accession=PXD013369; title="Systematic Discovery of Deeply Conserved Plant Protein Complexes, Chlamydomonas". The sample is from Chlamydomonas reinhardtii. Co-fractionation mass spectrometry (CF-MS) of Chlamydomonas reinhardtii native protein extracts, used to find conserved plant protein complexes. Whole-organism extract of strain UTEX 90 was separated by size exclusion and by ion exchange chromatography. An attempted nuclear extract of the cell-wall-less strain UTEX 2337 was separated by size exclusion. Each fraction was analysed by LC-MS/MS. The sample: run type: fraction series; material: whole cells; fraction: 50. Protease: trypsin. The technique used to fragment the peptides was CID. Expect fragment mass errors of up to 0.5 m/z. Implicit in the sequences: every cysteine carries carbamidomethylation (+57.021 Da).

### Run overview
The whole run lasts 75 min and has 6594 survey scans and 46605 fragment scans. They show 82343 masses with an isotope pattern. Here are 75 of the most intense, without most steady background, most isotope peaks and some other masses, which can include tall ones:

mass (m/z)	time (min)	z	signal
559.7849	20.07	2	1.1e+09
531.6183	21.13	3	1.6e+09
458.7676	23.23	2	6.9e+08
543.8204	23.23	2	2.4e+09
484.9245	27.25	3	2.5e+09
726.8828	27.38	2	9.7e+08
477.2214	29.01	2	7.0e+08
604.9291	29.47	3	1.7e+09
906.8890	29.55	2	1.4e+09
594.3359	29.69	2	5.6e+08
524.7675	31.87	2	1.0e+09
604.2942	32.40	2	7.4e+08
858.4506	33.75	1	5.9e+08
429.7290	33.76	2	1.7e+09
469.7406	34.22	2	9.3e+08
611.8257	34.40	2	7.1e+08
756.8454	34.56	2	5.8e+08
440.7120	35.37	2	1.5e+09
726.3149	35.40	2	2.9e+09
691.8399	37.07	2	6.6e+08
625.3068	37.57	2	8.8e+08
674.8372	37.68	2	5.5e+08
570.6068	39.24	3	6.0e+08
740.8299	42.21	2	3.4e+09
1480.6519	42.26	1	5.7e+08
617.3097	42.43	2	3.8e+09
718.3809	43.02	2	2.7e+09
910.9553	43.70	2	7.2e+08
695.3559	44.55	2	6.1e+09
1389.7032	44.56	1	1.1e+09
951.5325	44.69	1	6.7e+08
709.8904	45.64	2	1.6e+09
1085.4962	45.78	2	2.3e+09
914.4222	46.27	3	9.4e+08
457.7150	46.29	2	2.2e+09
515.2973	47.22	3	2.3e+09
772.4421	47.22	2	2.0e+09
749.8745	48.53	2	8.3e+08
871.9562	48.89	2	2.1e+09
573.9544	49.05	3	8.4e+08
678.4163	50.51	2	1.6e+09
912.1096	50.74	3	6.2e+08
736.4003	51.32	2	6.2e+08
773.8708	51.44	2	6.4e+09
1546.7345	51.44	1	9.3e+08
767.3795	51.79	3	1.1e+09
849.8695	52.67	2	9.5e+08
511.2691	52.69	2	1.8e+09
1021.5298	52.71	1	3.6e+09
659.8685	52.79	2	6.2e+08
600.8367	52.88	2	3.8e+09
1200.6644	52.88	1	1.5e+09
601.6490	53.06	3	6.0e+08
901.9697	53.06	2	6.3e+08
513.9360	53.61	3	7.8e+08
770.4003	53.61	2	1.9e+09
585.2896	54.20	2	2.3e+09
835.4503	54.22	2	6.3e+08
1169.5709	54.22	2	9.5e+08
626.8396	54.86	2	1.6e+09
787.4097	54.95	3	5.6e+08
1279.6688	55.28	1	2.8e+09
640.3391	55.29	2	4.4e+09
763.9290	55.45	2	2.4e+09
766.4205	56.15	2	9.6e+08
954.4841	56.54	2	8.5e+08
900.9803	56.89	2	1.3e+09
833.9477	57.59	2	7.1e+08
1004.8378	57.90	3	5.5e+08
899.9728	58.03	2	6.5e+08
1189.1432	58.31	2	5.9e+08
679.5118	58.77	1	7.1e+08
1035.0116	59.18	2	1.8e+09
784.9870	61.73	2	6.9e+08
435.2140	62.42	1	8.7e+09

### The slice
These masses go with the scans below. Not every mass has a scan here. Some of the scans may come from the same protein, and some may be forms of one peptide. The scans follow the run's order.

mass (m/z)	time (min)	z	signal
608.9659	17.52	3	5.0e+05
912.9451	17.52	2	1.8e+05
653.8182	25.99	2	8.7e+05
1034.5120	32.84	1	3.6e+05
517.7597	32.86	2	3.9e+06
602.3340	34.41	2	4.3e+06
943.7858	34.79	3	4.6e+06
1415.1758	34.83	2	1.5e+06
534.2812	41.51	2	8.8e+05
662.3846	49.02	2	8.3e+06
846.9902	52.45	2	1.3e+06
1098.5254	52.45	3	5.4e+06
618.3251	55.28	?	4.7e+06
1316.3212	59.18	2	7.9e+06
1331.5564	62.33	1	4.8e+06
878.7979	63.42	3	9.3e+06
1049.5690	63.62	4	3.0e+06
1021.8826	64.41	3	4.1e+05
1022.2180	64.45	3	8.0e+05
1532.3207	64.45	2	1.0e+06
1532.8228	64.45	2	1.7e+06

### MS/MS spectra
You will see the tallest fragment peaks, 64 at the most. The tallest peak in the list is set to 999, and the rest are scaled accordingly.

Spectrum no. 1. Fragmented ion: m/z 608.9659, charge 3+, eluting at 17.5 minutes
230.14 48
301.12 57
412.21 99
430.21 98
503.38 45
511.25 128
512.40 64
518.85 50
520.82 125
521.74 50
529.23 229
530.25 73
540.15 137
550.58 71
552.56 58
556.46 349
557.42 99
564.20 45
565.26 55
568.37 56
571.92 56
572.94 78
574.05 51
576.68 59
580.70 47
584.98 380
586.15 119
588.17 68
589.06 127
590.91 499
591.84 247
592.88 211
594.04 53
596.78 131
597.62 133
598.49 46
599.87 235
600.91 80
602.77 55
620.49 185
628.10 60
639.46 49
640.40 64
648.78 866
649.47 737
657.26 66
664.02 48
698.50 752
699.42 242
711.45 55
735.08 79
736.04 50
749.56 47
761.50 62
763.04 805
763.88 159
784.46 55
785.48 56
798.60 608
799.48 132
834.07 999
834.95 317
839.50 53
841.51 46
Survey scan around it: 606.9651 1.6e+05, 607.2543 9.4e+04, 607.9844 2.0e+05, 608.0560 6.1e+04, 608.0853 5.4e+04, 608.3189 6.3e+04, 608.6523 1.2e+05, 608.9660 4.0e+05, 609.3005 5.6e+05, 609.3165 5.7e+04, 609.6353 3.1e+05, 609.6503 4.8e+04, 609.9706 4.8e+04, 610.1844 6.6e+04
Best hit: SAAAEVGAGAGAAGGHEATAAK - 99%
Source protein: Uncharacterized protein (CHLRE_06g285850v5, A0A2K3DPZ3)
Peak labels: 834.07: y(20)^2 | 648.78: y(16)^2 | 763.04: y(18)^2 | 698.50: y(17)^2 | 798.60: y(19)^2 | 584.98: y(14)^2 | 556.46: y(13)^2 | 529.23: b(6) | 620.49: y(15)^2 | 511.25: b(6)-H2O | 520.82: y(12)^2 | 412.21: b(5)-H2O | 430.21: b(5) | 530.25: b(6) iso1 | 657.26: b(8) | 301.12: b(4) | 568.37: b(7)-H2O | 785.48: b(10) | 784.46: y(8) | 230.14: b(3) | 841.51: y(9)

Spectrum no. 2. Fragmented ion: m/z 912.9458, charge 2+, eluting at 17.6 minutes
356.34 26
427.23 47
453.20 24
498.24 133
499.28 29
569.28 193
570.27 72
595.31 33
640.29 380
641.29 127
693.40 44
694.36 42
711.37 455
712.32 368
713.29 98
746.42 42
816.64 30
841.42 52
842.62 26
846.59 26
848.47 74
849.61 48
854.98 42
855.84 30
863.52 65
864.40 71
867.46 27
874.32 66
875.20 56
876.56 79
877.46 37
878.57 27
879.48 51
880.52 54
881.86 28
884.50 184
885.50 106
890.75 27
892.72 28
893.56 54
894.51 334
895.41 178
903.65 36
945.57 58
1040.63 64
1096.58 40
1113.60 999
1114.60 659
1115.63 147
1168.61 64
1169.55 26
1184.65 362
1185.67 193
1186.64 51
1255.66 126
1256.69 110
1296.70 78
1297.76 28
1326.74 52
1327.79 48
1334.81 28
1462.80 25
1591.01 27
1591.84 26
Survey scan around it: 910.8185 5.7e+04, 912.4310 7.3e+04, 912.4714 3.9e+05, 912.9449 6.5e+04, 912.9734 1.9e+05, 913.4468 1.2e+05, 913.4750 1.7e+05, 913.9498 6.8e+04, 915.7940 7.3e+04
Best hit: SAAAEVGAGAGAAGGHEATAAK - 60%
Source protein: Uncharacterized protein (CHLRE_06g285850v5, A0A2K3DPZ3), if the peptide is right
Peak labels: 894.51: y(10)-H2O | 569.28: b(7)-NH3 | 1296.70: y(16) | 570.27: b(7)-NH3 iso1 | 1168.61: y(14) | 1040.63: y(12) | 841.42: y(9) | 1297.76: y(16) iso1 | 1169.55: y(14) iso1

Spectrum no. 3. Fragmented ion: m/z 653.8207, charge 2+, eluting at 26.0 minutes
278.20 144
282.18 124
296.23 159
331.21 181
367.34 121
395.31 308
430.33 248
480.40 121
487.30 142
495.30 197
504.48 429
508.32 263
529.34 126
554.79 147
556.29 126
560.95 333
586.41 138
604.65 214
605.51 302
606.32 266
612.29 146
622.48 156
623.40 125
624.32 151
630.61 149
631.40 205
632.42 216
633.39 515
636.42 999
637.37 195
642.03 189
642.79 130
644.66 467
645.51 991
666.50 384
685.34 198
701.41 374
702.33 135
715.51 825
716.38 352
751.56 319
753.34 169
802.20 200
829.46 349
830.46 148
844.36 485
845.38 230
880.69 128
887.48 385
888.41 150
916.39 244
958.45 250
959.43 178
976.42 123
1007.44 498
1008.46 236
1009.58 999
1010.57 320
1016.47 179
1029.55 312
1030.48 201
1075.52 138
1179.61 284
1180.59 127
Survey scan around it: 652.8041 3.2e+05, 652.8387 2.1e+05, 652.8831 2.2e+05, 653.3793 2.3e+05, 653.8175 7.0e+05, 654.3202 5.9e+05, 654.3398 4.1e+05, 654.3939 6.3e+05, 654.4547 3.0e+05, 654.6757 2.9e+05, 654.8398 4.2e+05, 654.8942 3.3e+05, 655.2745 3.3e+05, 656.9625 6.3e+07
Best hit: YNAEQGDVVVGR - 99%
Source protein: S1 motif domain-containing protein (CHLRE_12g496450v5, A0A2K3D3J5)
Peak labels: 644.66: prec-H2O^2 | 701.41: y(7) | 829.46: y(8) | 1029.55: y(10) | 958.45: y(9) or b(9)-H2O | 430.33: y(4) | 1030.48: y(10) iso1 | 331.21: y(3) | 830.46: y(8) iso1 | 278.20: b(2) | 1075.52: b(10) | 702.33: y(7) iso1 | 529.34: y(5) | 976.42: b(9)

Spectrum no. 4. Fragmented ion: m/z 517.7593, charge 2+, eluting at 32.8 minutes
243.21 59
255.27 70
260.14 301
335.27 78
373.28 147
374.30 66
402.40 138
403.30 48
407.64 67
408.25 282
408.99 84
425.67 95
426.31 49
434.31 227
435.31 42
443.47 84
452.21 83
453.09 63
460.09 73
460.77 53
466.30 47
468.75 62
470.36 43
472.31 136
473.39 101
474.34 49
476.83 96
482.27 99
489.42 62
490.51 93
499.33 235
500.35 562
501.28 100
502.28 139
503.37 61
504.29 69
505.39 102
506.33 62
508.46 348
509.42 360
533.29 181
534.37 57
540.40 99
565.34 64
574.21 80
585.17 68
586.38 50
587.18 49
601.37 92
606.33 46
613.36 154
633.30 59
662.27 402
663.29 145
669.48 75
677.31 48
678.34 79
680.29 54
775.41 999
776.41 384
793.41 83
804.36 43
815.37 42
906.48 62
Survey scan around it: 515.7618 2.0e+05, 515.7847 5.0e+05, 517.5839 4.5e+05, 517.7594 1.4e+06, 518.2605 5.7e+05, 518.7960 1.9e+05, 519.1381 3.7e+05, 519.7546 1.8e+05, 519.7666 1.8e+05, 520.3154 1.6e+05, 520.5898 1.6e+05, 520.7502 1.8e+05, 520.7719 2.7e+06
Best hit: MQLEVVCR - 99%
Source protein: S1 motif domain-containing protein (CHLRE_12g496450v5, A0A2K3D3J5)
Peak labels: 775.41: y(6) | 662.27: y(5) | 776.41: y(6) iso1 | 508.46: prec-H2O^2 | 260.14: b(2) | 434.31: y(3) | 533.29: y(4) | 373.28: b(3) | 663.29: y(5) iso1 | 502.28: b(4) | 601.37: b(5) | 452.21: y(7)^2 | 335.27: y(2) | 503.37: b(4) iso1 | 243.21: b(2)-NH3 | 534.37: y(4) iso1 | 435.31: y(3) iso1

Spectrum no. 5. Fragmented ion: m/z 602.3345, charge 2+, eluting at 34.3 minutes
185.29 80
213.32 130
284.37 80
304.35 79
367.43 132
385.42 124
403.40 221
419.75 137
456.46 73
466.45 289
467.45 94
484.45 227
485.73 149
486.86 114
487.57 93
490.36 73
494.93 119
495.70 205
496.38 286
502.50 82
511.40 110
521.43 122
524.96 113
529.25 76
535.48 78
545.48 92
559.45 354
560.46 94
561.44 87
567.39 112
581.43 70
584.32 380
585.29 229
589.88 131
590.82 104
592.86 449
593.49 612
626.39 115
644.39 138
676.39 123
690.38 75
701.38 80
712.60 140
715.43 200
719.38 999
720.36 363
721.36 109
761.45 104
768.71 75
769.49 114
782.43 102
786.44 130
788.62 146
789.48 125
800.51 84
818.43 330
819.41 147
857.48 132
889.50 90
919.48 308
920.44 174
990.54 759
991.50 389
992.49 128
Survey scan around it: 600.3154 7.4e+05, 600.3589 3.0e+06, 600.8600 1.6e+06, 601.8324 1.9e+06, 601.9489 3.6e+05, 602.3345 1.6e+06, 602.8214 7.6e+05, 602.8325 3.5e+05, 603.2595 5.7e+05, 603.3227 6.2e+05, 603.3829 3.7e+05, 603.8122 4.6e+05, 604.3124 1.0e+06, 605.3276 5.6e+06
Best hit: LVATVCGVVER selected as M+1 - 99%
Source protein: S1 motif domain-containing protein (CHLRE_12g496450v5, A0A2K3D3J5)
Peak labels: 719.38: y(6) | 990.54: y(9) | 592.86: prec-H2O^2 | 991.50: y(9) iso1 | 720.36: y(6) iso1 | 559.45: y(5) | 818.43: y(7) | 919.48: y(8) | 484.45: b(5) | 403.40: y(3) | 920.44: y(8) iso1 | 819.41: y(7) iso1 | 644.39: b(6) | 213.32: b(2) | 385.42: b(4) | 626.39: b(6)-H2O | 782.43: b(8)-H2O | 560.46: y(5) iso1 | 545.48: y(10)^2 | 800.51: b(8) | 185.29: a(2) | 284.37: b(3) | 304.35: y(2) | 456.46: a(5)

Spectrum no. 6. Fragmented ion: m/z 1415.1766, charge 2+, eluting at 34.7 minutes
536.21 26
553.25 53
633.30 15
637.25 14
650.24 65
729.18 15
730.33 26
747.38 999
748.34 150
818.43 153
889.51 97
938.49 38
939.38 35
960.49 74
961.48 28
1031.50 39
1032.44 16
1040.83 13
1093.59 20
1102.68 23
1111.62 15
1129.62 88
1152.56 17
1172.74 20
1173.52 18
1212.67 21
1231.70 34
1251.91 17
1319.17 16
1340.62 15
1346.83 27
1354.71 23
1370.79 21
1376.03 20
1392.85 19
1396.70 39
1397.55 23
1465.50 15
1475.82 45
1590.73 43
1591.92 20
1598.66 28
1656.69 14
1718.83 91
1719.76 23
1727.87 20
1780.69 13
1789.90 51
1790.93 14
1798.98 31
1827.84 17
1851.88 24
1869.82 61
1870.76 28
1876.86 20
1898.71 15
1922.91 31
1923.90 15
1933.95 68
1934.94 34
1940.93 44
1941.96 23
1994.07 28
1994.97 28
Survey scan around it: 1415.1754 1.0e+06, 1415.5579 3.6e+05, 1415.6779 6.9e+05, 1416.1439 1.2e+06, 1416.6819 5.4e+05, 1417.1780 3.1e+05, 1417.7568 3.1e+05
Best hit: LAAANAAAGGGAGSAGADEDEAAAAAPPPPPSR - 99%
Source protein: S1 motif domain-containing protein (CHLRE_12g496450v5, A0A2K3D3J5)
Peak labels: 747.38: y(7) | 818.43: y(8) | 748.34: y(7) iso1 | 889.51: y(9) | 1718.83: y(18) | 960.49: y(10) | 1933.95: y(21) | 650.24: y(6) | 1869.82: b(23) | 553.25: y(5) | 1789.90: y(19) | 1475.82: y(15) | 1940.93: b(24) | 1590.73: y(16) | 1231.70: y(13) | 1934.94: y(21) iso1 | 1922.91: b(24)-H2O | 1798.98: b(22) | 1870.76: b(23) iso1 | 961.48: y(10) iso1 | 1598.66: b(20) | 1994.07: b(25)-H2O | 1346.83: y(14) | 730.33: y(7)-NH3 | 536.21: y(5)-NH3 | 1851.88: b(23)-H2O | 1354.71: b(18) | 1941.96: b(24) iso1 | 1102.68: y(12) | 1719.76: y(18) iso1 | 1876.86: y(20) | 1591.92: y(16) iso1 | 1727.87: b(21) | 1093.59: b(15)-H2O | 1790.93: y(19) iso1

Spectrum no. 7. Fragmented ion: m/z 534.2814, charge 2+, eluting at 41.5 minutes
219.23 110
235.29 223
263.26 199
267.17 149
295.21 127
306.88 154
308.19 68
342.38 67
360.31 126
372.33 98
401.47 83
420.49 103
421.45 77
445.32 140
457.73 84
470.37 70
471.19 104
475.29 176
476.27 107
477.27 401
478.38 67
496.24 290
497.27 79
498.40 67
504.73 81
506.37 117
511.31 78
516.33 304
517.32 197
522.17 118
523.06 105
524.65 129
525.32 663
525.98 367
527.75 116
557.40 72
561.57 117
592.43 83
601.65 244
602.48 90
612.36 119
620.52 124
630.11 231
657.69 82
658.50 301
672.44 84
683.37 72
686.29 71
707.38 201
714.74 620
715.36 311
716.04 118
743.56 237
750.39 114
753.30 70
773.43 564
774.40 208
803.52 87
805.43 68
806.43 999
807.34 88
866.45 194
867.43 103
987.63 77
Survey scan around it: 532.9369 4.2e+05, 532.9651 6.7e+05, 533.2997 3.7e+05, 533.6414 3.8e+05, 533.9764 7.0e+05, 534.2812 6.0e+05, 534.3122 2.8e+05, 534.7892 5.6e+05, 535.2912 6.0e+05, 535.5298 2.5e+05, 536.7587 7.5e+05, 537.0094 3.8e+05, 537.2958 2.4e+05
Best hit: YMTDGVLLR - 90%
Source protein: RNA helicase (Mut6, Q9FPR8)
Peak labels: 525.32: prec-H2O^2 | 773.43: y(7) | 774.40: y(7) iso1 | 267.17: a(2) | 295.21: b(2) | 672.44: y(6) | 401.47: y(3) | 511.31: b(4) | 557.40: y(5)

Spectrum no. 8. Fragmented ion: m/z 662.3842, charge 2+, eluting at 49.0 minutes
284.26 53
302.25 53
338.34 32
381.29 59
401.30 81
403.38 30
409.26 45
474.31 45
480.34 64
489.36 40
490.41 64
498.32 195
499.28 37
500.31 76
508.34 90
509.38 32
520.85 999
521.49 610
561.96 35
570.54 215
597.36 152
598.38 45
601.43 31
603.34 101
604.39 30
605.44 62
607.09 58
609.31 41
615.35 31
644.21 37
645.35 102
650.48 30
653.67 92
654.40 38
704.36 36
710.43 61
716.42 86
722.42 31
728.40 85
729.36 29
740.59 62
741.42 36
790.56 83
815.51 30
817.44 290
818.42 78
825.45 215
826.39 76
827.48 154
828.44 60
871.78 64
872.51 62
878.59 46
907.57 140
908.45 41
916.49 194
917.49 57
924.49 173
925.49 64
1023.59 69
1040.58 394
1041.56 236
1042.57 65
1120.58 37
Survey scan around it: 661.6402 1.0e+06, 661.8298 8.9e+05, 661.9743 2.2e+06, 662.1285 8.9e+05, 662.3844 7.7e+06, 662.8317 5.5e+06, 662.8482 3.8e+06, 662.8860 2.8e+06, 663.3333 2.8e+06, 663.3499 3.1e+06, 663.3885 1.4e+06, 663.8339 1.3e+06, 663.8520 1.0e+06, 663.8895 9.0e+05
Best hit: ALVPGADVALIER - 98%
Source protein: S1 motif domain-containing protein (CHLRE_12g496450v5, A0A2K3D3J5)
Peak labels: 520.85: y(10)^2 | 1040.58: y(10) | 1041.56: y(10) iso1 | 570.54: y(11)^2 | 907.57: b(10) | 653.67: prec-H2O^2 | 1023.59: y(10)-NH3 | 381.29: b(4) | 284.26: b(3) | 908.45: b(10) iso1 | 601.43: y(5) | 815.51: y(7)

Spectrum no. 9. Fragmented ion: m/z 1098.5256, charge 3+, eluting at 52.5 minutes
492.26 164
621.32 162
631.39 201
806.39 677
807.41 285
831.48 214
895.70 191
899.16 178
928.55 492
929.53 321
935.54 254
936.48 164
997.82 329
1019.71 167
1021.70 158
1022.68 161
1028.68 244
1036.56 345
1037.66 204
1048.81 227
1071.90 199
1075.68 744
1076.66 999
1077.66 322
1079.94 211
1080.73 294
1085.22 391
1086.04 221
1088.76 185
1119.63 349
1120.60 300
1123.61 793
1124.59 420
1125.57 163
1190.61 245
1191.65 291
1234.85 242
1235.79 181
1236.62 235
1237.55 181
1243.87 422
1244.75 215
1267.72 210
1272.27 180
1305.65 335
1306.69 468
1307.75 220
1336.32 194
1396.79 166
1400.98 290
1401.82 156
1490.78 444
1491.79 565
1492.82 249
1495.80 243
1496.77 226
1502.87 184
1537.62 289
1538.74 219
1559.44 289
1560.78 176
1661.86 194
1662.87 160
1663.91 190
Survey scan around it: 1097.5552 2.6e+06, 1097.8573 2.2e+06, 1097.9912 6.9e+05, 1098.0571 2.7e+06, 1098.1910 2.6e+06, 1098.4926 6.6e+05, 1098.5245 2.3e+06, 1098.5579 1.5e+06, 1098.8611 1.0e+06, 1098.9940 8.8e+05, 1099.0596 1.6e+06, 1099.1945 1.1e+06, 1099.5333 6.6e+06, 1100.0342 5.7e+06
Best hit: VLNVHDAPSNTTFVCVGDEISTEGQEGFLR selected as M+2 - 98%
Source protein: S1 motif domain-containing protein (CHLRE_12g496450v5, A0A2K3D3J5)
Peak labels: 1123.61: y(10) | 806.39: y(7) | 1243.87: b(23)^2 | 1124.59: y(10) iso1 | 1085.22: b(20)^2 | 1119.63: b(21)-H2O^2 | 1036.56: y(9) | 1400.98: b(26)^2 | 1537.62: y(14) | 1559.44: b(29)^2 | 807.41: y(7) iso1 | 935.54: y(8) | 1028.68: b(19)^2 | 1495.80: b(14) | 1234.85: b(23)-H2O^2 | 1236.62: y(11) | 1496.77: b(14) iso1 | 1538.74: y(14) iso1 | 1037.66: y(9) iso1 | 1336.32: b(25)^2 | 1502.87: b(28)^2 | 1237.55: y(11) iso1 | 1272.27: y(23)^2 or b(24)^2 | 899.16: y(16)^2 | 1396.79: b(13) | 936.48: y(8) iso1 | 492.26: y(4) | 621.32: y(5)

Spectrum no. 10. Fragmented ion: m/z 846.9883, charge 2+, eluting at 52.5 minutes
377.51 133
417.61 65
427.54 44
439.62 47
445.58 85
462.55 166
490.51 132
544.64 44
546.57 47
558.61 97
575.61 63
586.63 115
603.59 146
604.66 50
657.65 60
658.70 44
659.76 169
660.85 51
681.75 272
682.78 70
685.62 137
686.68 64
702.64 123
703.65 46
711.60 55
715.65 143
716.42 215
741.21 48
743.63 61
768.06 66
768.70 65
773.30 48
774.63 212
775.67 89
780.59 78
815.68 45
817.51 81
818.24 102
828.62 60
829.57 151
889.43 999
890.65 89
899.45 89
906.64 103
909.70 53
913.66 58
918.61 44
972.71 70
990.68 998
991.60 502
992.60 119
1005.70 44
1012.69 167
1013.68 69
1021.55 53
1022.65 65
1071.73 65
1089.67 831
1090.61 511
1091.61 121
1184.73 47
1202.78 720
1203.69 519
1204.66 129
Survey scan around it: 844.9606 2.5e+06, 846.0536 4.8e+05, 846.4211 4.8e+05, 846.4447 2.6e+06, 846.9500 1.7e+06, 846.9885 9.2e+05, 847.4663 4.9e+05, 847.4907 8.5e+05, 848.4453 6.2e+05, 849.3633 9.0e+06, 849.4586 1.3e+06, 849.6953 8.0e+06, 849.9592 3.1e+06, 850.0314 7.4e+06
Best hit: LVCGQLLEVPPNLIK - 45%
Source protein: S1 motif domain-containing protein (CHLRE_12g496450v5, A0A2K3D3J5), if the peptide is right
Peak labels: 1012.69: b(9) | 780.59: y(7) | 1013.68: b(9) iso1 | 1022.65: y(9) | 913.66: b(8) | 909.70: y(8) | 1005.70: y(9)-NH3

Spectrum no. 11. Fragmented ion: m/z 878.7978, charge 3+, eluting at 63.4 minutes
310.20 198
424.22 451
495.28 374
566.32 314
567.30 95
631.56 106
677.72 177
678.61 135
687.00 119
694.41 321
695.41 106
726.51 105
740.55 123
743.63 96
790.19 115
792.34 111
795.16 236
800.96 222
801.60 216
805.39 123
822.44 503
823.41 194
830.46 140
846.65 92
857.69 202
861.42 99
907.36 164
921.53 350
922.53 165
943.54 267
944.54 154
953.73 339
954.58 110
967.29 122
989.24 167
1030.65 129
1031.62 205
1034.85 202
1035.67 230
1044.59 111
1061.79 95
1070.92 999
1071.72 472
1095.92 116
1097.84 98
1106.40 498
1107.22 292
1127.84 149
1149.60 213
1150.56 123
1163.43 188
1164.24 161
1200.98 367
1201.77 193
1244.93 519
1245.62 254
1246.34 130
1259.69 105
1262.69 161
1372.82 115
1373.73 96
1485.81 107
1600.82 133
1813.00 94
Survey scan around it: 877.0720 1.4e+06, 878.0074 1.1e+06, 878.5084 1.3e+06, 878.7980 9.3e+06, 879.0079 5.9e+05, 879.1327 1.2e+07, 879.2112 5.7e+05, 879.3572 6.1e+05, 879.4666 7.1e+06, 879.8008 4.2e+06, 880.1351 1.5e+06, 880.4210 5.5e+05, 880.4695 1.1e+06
Best hit: AYPLADAQLTNTILDIVQQAANYK - 99%
Source protein: Ribosomal protein eL8/eL30/eS12/Gadd45 domain-containing protein (CHLRE_06g249250v5, A0A2K3DLU5)
Peak labels: 1070.92: b(20)^2 | 1244.93: b(23)^2 | 822.44: y(7) | 1106.40: b(21)^2 | 424.22: y(3) | 495.28: y(4) | 1200.98: y(22)^2 | 921.53: y(8) | 694.41: y(6) | 566.32: y(5) | 943.54: b(9) | 1245.62: y(11)-NH3 | 800.96: b(15)^2 | 1149.60: y(10) | 857.69: b(16)^2 | 310.20: y(2) | 823.41: y(7) iso1 | 1163.43: b(22)^2 | 922.53: y(8) iso1 | 907.36: b(17)^2 | 1262.69: y(11) | 944.54: b(9) iso1 | 830.46: b(8) | 1600.82: b(15) | 805.39: y(7)-NH3 | 1150.56: y(10) iso1 | 967.29: y(17)^2 | 687.00: b(13)^2 | 1095.92: y(20)^2 | 1372.82: b(13) | 1044.59: b(10) | 1485.81: b(14) | 695.41: y(6) iso1 | 1259.69: b(12) | 743.63: b(14)^2 | 1373.73: b(13) iso1 | 1061.79: b(20)-H2O^2 | 567.30: y(5) iso1 | 1813.00: b(17) | 846.65: y(15)^2

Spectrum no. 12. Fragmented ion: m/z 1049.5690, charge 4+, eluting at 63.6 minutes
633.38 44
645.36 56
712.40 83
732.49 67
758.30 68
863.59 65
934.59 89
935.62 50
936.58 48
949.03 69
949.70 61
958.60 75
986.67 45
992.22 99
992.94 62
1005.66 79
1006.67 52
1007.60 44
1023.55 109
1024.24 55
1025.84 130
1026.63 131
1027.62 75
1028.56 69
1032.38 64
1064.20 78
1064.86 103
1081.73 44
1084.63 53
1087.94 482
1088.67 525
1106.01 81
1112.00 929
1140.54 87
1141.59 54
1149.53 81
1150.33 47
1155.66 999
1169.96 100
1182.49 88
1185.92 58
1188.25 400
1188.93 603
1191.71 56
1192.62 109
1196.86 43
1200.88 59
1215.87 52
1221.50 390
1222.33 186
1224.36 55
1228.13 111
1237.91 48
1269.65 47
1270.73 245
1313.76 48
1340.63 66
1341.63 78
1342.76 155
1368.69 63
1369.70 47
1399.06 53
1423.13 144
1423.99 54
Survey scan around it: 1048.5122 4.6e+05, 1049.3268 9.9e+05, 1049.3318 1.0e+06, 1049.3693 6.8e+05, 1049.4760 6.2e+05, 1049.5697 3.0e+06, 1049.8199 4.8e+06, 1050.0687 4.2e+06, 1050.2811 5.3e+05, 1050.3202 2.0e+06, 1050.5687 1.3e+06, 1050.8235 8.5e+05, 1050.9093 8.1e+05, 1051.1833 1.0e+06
Best hit: GISEFVVMAADTEPIEILLHLPLLAEDKNVPYVFVPSK selected as M+1 - 60%
Source protein: Ribosomal protein eL8/eL30/eS12/Gadd45 domain-containing protein (CHLRE_06g249250v5, A0A2K3DLU5), if the peptide is right
Peak labels: 1188.93: b(22)^2 | 1087.94: y(29)^3 | 1221.50: b(12) | 1222.33: b(12) iso1 | 1423.13: y(25)^2 | 1025.84: y(27)^3 | 992.22: y(26)^3 | 934.59: b(9) | 1140.54: y(20)^2 or b(21)^2 | 1149.53: y(10) | 732.49: b(7) | 935.62: b(9) iso1 | 1150.33: y(10) iso1 | 633.38: b(6) | 1196.86: y(21)^2

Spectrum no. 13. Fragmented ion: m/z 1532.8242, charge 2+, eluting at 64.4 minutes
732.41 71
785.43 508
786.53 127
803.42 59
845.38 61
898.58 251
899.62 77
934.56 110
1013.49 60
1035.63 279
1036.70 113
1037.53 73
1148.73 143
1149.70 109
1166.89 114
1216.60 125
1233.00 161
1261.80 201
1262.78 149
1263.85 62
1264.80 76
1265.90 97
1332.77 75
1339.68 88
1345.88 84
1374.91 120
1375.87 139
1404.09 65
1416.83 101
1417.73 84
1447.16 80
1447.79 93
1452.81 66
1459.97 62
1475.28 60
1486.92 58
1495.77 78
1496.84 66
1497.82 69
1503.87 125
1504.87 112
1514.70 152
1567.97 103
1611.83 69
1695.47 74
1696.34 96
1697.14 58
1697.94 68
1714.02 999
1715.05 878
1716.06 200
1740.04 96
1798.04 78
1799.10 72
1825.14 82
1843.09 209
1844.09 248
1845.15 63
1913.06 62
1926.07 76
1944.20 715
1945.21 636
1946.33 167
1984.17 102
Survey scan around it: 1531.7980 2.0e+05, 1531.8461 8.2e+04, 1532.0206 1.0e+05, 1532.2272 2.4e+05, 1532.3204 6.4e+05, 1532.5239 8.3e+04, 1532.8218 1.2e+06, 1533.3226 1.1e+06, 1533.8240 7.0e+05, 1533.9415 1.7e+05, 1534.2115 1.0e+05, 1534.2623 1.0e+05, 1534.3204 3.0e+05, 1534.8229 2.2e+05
Best hit: GISEFVVMAADTEPIEILLHLPLLAEDK selected as M+1 - 99%
Source protein: Ribosomal protein eL8/eL30/eS12/Gadd45 domain-containing protein (CHLRE_06g249250v5, A0A2K3DLU5)
Peak labels: 1714.02: y(15) | 1715.05: y(15) iso1 | 1944.20: y(17) | 1945.21: y(17) iso1 | 785.43: y(7) | 1035.63: y(9) | 898.58: y(8) | 1844.09: y(16) iso1 | 1843.09: y(16) | 1261.80: y(11) | 1262.78: y(11) iso1 | 1148.73: y(10) | 786.53: y(7) iso1 | 1503.87: y(13) or y(27)^2 | 1374.91: y(12) | 1166.89: y(21)^2 | 1036.70: y(9) iso1 | 934.56: b(9) | 1149.70: y(10) iso1 | 1265.90: y(23)^2 | 1447.79: b(14) | 1825.14: y(16)-H2O | 899.62: y(8) iso1 | 1926.07: y(17)-H2O | 1332.77: b(13)-H2O | 732.41: b(7) | 1404.09: y(25)^2 | 845.38: b(8)-H2O | 1486.92: y(13)-NH3

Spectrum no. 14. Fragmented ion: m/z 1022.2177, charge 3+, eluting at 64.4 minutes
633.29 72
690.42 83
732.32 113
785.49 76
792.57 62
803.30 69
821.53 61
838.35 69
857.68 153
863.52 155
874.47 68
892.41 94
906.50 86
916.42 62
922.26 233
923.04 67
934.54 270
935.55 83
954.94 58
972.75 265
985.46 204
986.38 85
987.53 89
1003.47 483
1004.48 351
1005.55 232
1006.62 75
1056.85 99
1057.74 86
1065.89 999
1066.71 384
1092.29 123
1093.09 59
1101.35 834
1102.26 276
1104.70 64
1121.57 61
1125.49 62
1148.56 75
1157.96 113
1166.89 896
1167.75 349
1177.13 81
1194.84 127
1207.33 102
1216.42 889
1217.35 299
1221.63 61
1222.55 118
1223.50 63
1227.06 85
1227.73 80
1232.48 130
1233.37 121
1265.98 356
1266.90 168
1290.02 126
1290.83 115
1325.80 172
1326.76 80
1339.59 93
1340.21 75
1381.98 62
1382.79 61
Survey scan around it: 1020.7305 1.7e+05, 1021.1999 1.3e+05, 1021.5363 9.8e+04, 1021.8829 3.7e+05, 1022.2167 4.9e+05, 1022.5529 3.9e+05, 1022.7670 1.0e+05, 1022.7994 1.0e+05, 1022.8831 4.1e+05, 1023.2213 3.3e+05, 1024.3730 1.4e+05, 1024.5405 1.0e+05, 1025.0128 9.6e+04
Best hit: GISEFVVMAADTEPIEILLHLPLLAEDK selected as M+1 - 90%
Source protein: Ribosomal protein eL8/eL30/eS12/Gadd45 domain-containing protein (CHLRE_06g249250v5, A0A2K3DLU5)
Peak labels: 1065.89: y(19)^2 | 1166.89: y(21)^2 | 1216.42: y(22)^2 | 1101.35: y(20)^2 | 1265.98: y(23)^2 | 934.54: b(9) | 972.75: y(17)^2 | 922.26: y(16)^2 | 863.52: b(8) | 857.68: y(15)^2 | 732.32: b(7) | 1207.33: y(22)-H2O^2 | 1339.59: y(24)^2 | 987.53: b(10)-H2O | 906.50: a(9) | 935.55: b(9) iso1 | 785.49: y(7) | 1148.56: y(10) | 633.29: b(6) | 916.42: b(9)-H2O | 1221.63: b(12)

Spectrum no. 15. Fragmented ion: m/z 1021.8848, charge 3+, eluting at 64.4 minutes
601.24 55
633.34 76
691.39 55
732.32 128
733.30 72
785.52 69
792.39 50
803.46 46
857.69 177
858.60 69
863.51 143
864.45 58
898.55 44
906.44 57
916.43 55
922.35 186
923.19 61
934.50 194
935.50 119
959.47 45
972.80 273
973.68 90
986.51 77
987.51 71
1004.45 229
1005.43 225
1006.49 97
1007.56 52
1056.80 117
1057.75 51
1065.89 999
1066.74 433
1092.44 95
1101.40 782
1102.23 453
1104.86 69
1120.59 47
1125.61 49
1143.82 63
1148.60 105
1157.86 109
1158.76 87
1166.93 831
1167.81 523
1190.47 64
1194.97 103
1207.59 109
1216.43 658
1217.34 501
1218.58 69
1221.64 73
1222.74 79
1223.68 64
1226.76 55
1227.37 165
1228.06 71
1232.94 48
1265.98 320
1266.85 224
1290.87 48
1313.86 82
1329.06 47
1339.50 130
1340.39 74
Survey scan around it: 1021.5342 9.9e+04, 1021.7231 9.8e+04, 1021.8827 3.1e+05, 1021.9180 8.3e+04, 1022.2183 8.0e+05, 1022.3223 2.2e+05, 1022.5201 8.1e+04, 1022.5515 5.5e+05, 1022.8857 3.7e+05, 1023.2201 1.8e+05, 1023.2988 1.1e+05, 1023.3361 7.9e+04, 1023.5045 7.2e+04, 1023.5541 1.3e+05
Best hit: GISEFVVMAADTEPIEILLHLPLLAEDK - 90%
Source protein: Ribosomal protein eL8/eL30/eS12/Gadd45 domain-containing protein (CHLRE_06g249250v5, A0A2K3DLU5)
Peak labels: 1065.89: y(19)^2 | 1166.93: y(21)^2 | 1101.40: y(20)^2 | 1216.43: y(22)^2 | 1265.98: y(23)^2 | 972.80: y(17)^2 | 934.50: b(9) | 922.35: y(16)^2 | 857.69: y(15)^2 | 863.51: b(8) | 1339.50: y(24)^2 | 732.32: b(7) | 935.50: b(9) iso1 | 1207.59: y(22)-NH3^2 or y(22)-H2O^2 | 1148.60: y(10) | 633.34: b(6) | 1221.64: b(12) | 733.30: b(7) iso1 | 785.52: y(7) | 864.45: b(8) iso1 | 906.44: a(9) | 916.43: b(9)-H2O | 1120.59: b(11) | 898.55: y(8)

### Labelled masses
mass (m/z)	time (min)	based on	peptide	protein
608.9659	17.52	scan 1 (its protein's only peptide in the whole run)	SAAAEVGAGAGAAGGHEATAAK	Uncharacterized protein (A0A2K3DPZ3) (rests on one peptide)
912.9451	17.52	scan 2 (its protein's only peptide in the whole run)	SAAAEVGAGAGAAGGHEATAAK (uncertain)	Uncharacterized protein (A0A2K3DPZ3), if the peptide is right (rests on one peptide)
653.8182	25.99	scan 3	YNAEQGDVVVGR	S1 motif domain-containing protein (A0A2K3D3J5)
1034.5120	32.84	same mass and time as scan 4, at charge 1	MQLEVVCR	S1 motif domain-containing protein (A0A2K3D3J5)
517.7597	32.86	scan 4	MQLEVVCR	S1 motif domain-containing protein (A0A2K3D3J5)
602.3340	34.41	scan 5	LVATVCGVVER selected as M+1	S1 motif domain-containing protein (A0A2K3D3J5)
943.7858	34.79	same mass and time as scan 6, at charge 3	LAAANAAAGGGAGSAGADEDEAAAAAPPPPPSR	S1 motif domain-containing protein (A0A2K3D3J5)
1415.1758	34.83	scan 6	LAAANAAAGGGAGSAGADEDEAAAAAPPPPPSR	S1 motif domain-containing protein (A0A2K3D3J5)
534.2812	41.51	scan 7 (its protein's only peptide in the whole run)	YMTDGVLLR	Mut6 (rests on one peptide)
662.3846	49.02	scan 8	ALVPGADVALIER	S1 motif domain-containing protein (A0A2K3D3J5)
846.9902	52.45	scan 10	LVCGQLLEVPPNLIK (only a guess)	S1 motif domain-containing protein (A0A2K3D3J5), if the peptide is right
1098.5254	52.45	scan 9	VLNVHDAPSNTTFVCVGDEISTEGQEGFLR selected as M+2	S1 motif domain-containing protein (A0A2K3D3J5)
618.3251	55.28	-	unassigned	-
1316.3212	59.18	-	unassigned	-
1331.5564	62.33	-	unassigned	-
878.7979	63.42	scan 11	AYPLADAQLTNTILDIVQQAANYK	Ribosomal protein eL8/eL30/eS12/Gadd45 domain-containing protein (A0A2K3DLU5)
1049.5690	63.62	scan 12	GISEFVVMAADTEPIEILLHLPLLAEDKNVPYVFVPSK selected as M+1 (uncertain)	Ribosomal protein eL8/eL30/eS12/Gadd45 domain-containing protein (A0A2K3DLU5), if the peptide is right
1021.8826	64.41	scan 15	GISEFVVMAADTEPIEILLHLPLLAEDK	Ribosomal protein eL8/eL30/eS12/Gadd45 domain-containing protein (A0A2K3DLU5)
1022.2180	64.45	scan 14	GISEFVVMAADTEPIEILLHLPLLAEDK selected as M+1	Ribosomal protein eL8/eL30/eS12/Gadd45 domain-containing protein (A0A2K3DLU5)
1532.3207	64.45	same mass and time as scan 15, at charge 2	GISEFVVMAADTEPIEILLHLPLLAEDK	Ribosomal protein eL8/eL30/eS12/Gadd45 domain-containing protein (A0A2K3DLU5)
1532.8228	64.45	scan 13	GISEFVVMAADTEPIEILLHLPLLAEDK selected as M+1	Ribosomal protein eL8/eL30/eS12/Gadd45 domain-containing protein (A0A2K3DLU5)

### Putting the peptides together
- Scans 3, 4, 5, 6, 8 and 9: 6 peptides of S1 motif domain-containing protein (CHLRE_12g496450v5, A0A2K3D3J5). These scans cover residues 13-55, 66-76, 90-101 and 228-268 of its 328 residues. Scan 10 may belong here too.
- Scans 11, 13, 14 and 15: 2 peptides of Ribosomal protein eL8/eL30/eS12/Gadd45 domain-containing protein (CHLRE_06g249250v5, A0A2K3DLU5). These scans cover residues 9-32 and 48-75 of its 127 residues. Scan 12 may belong here too.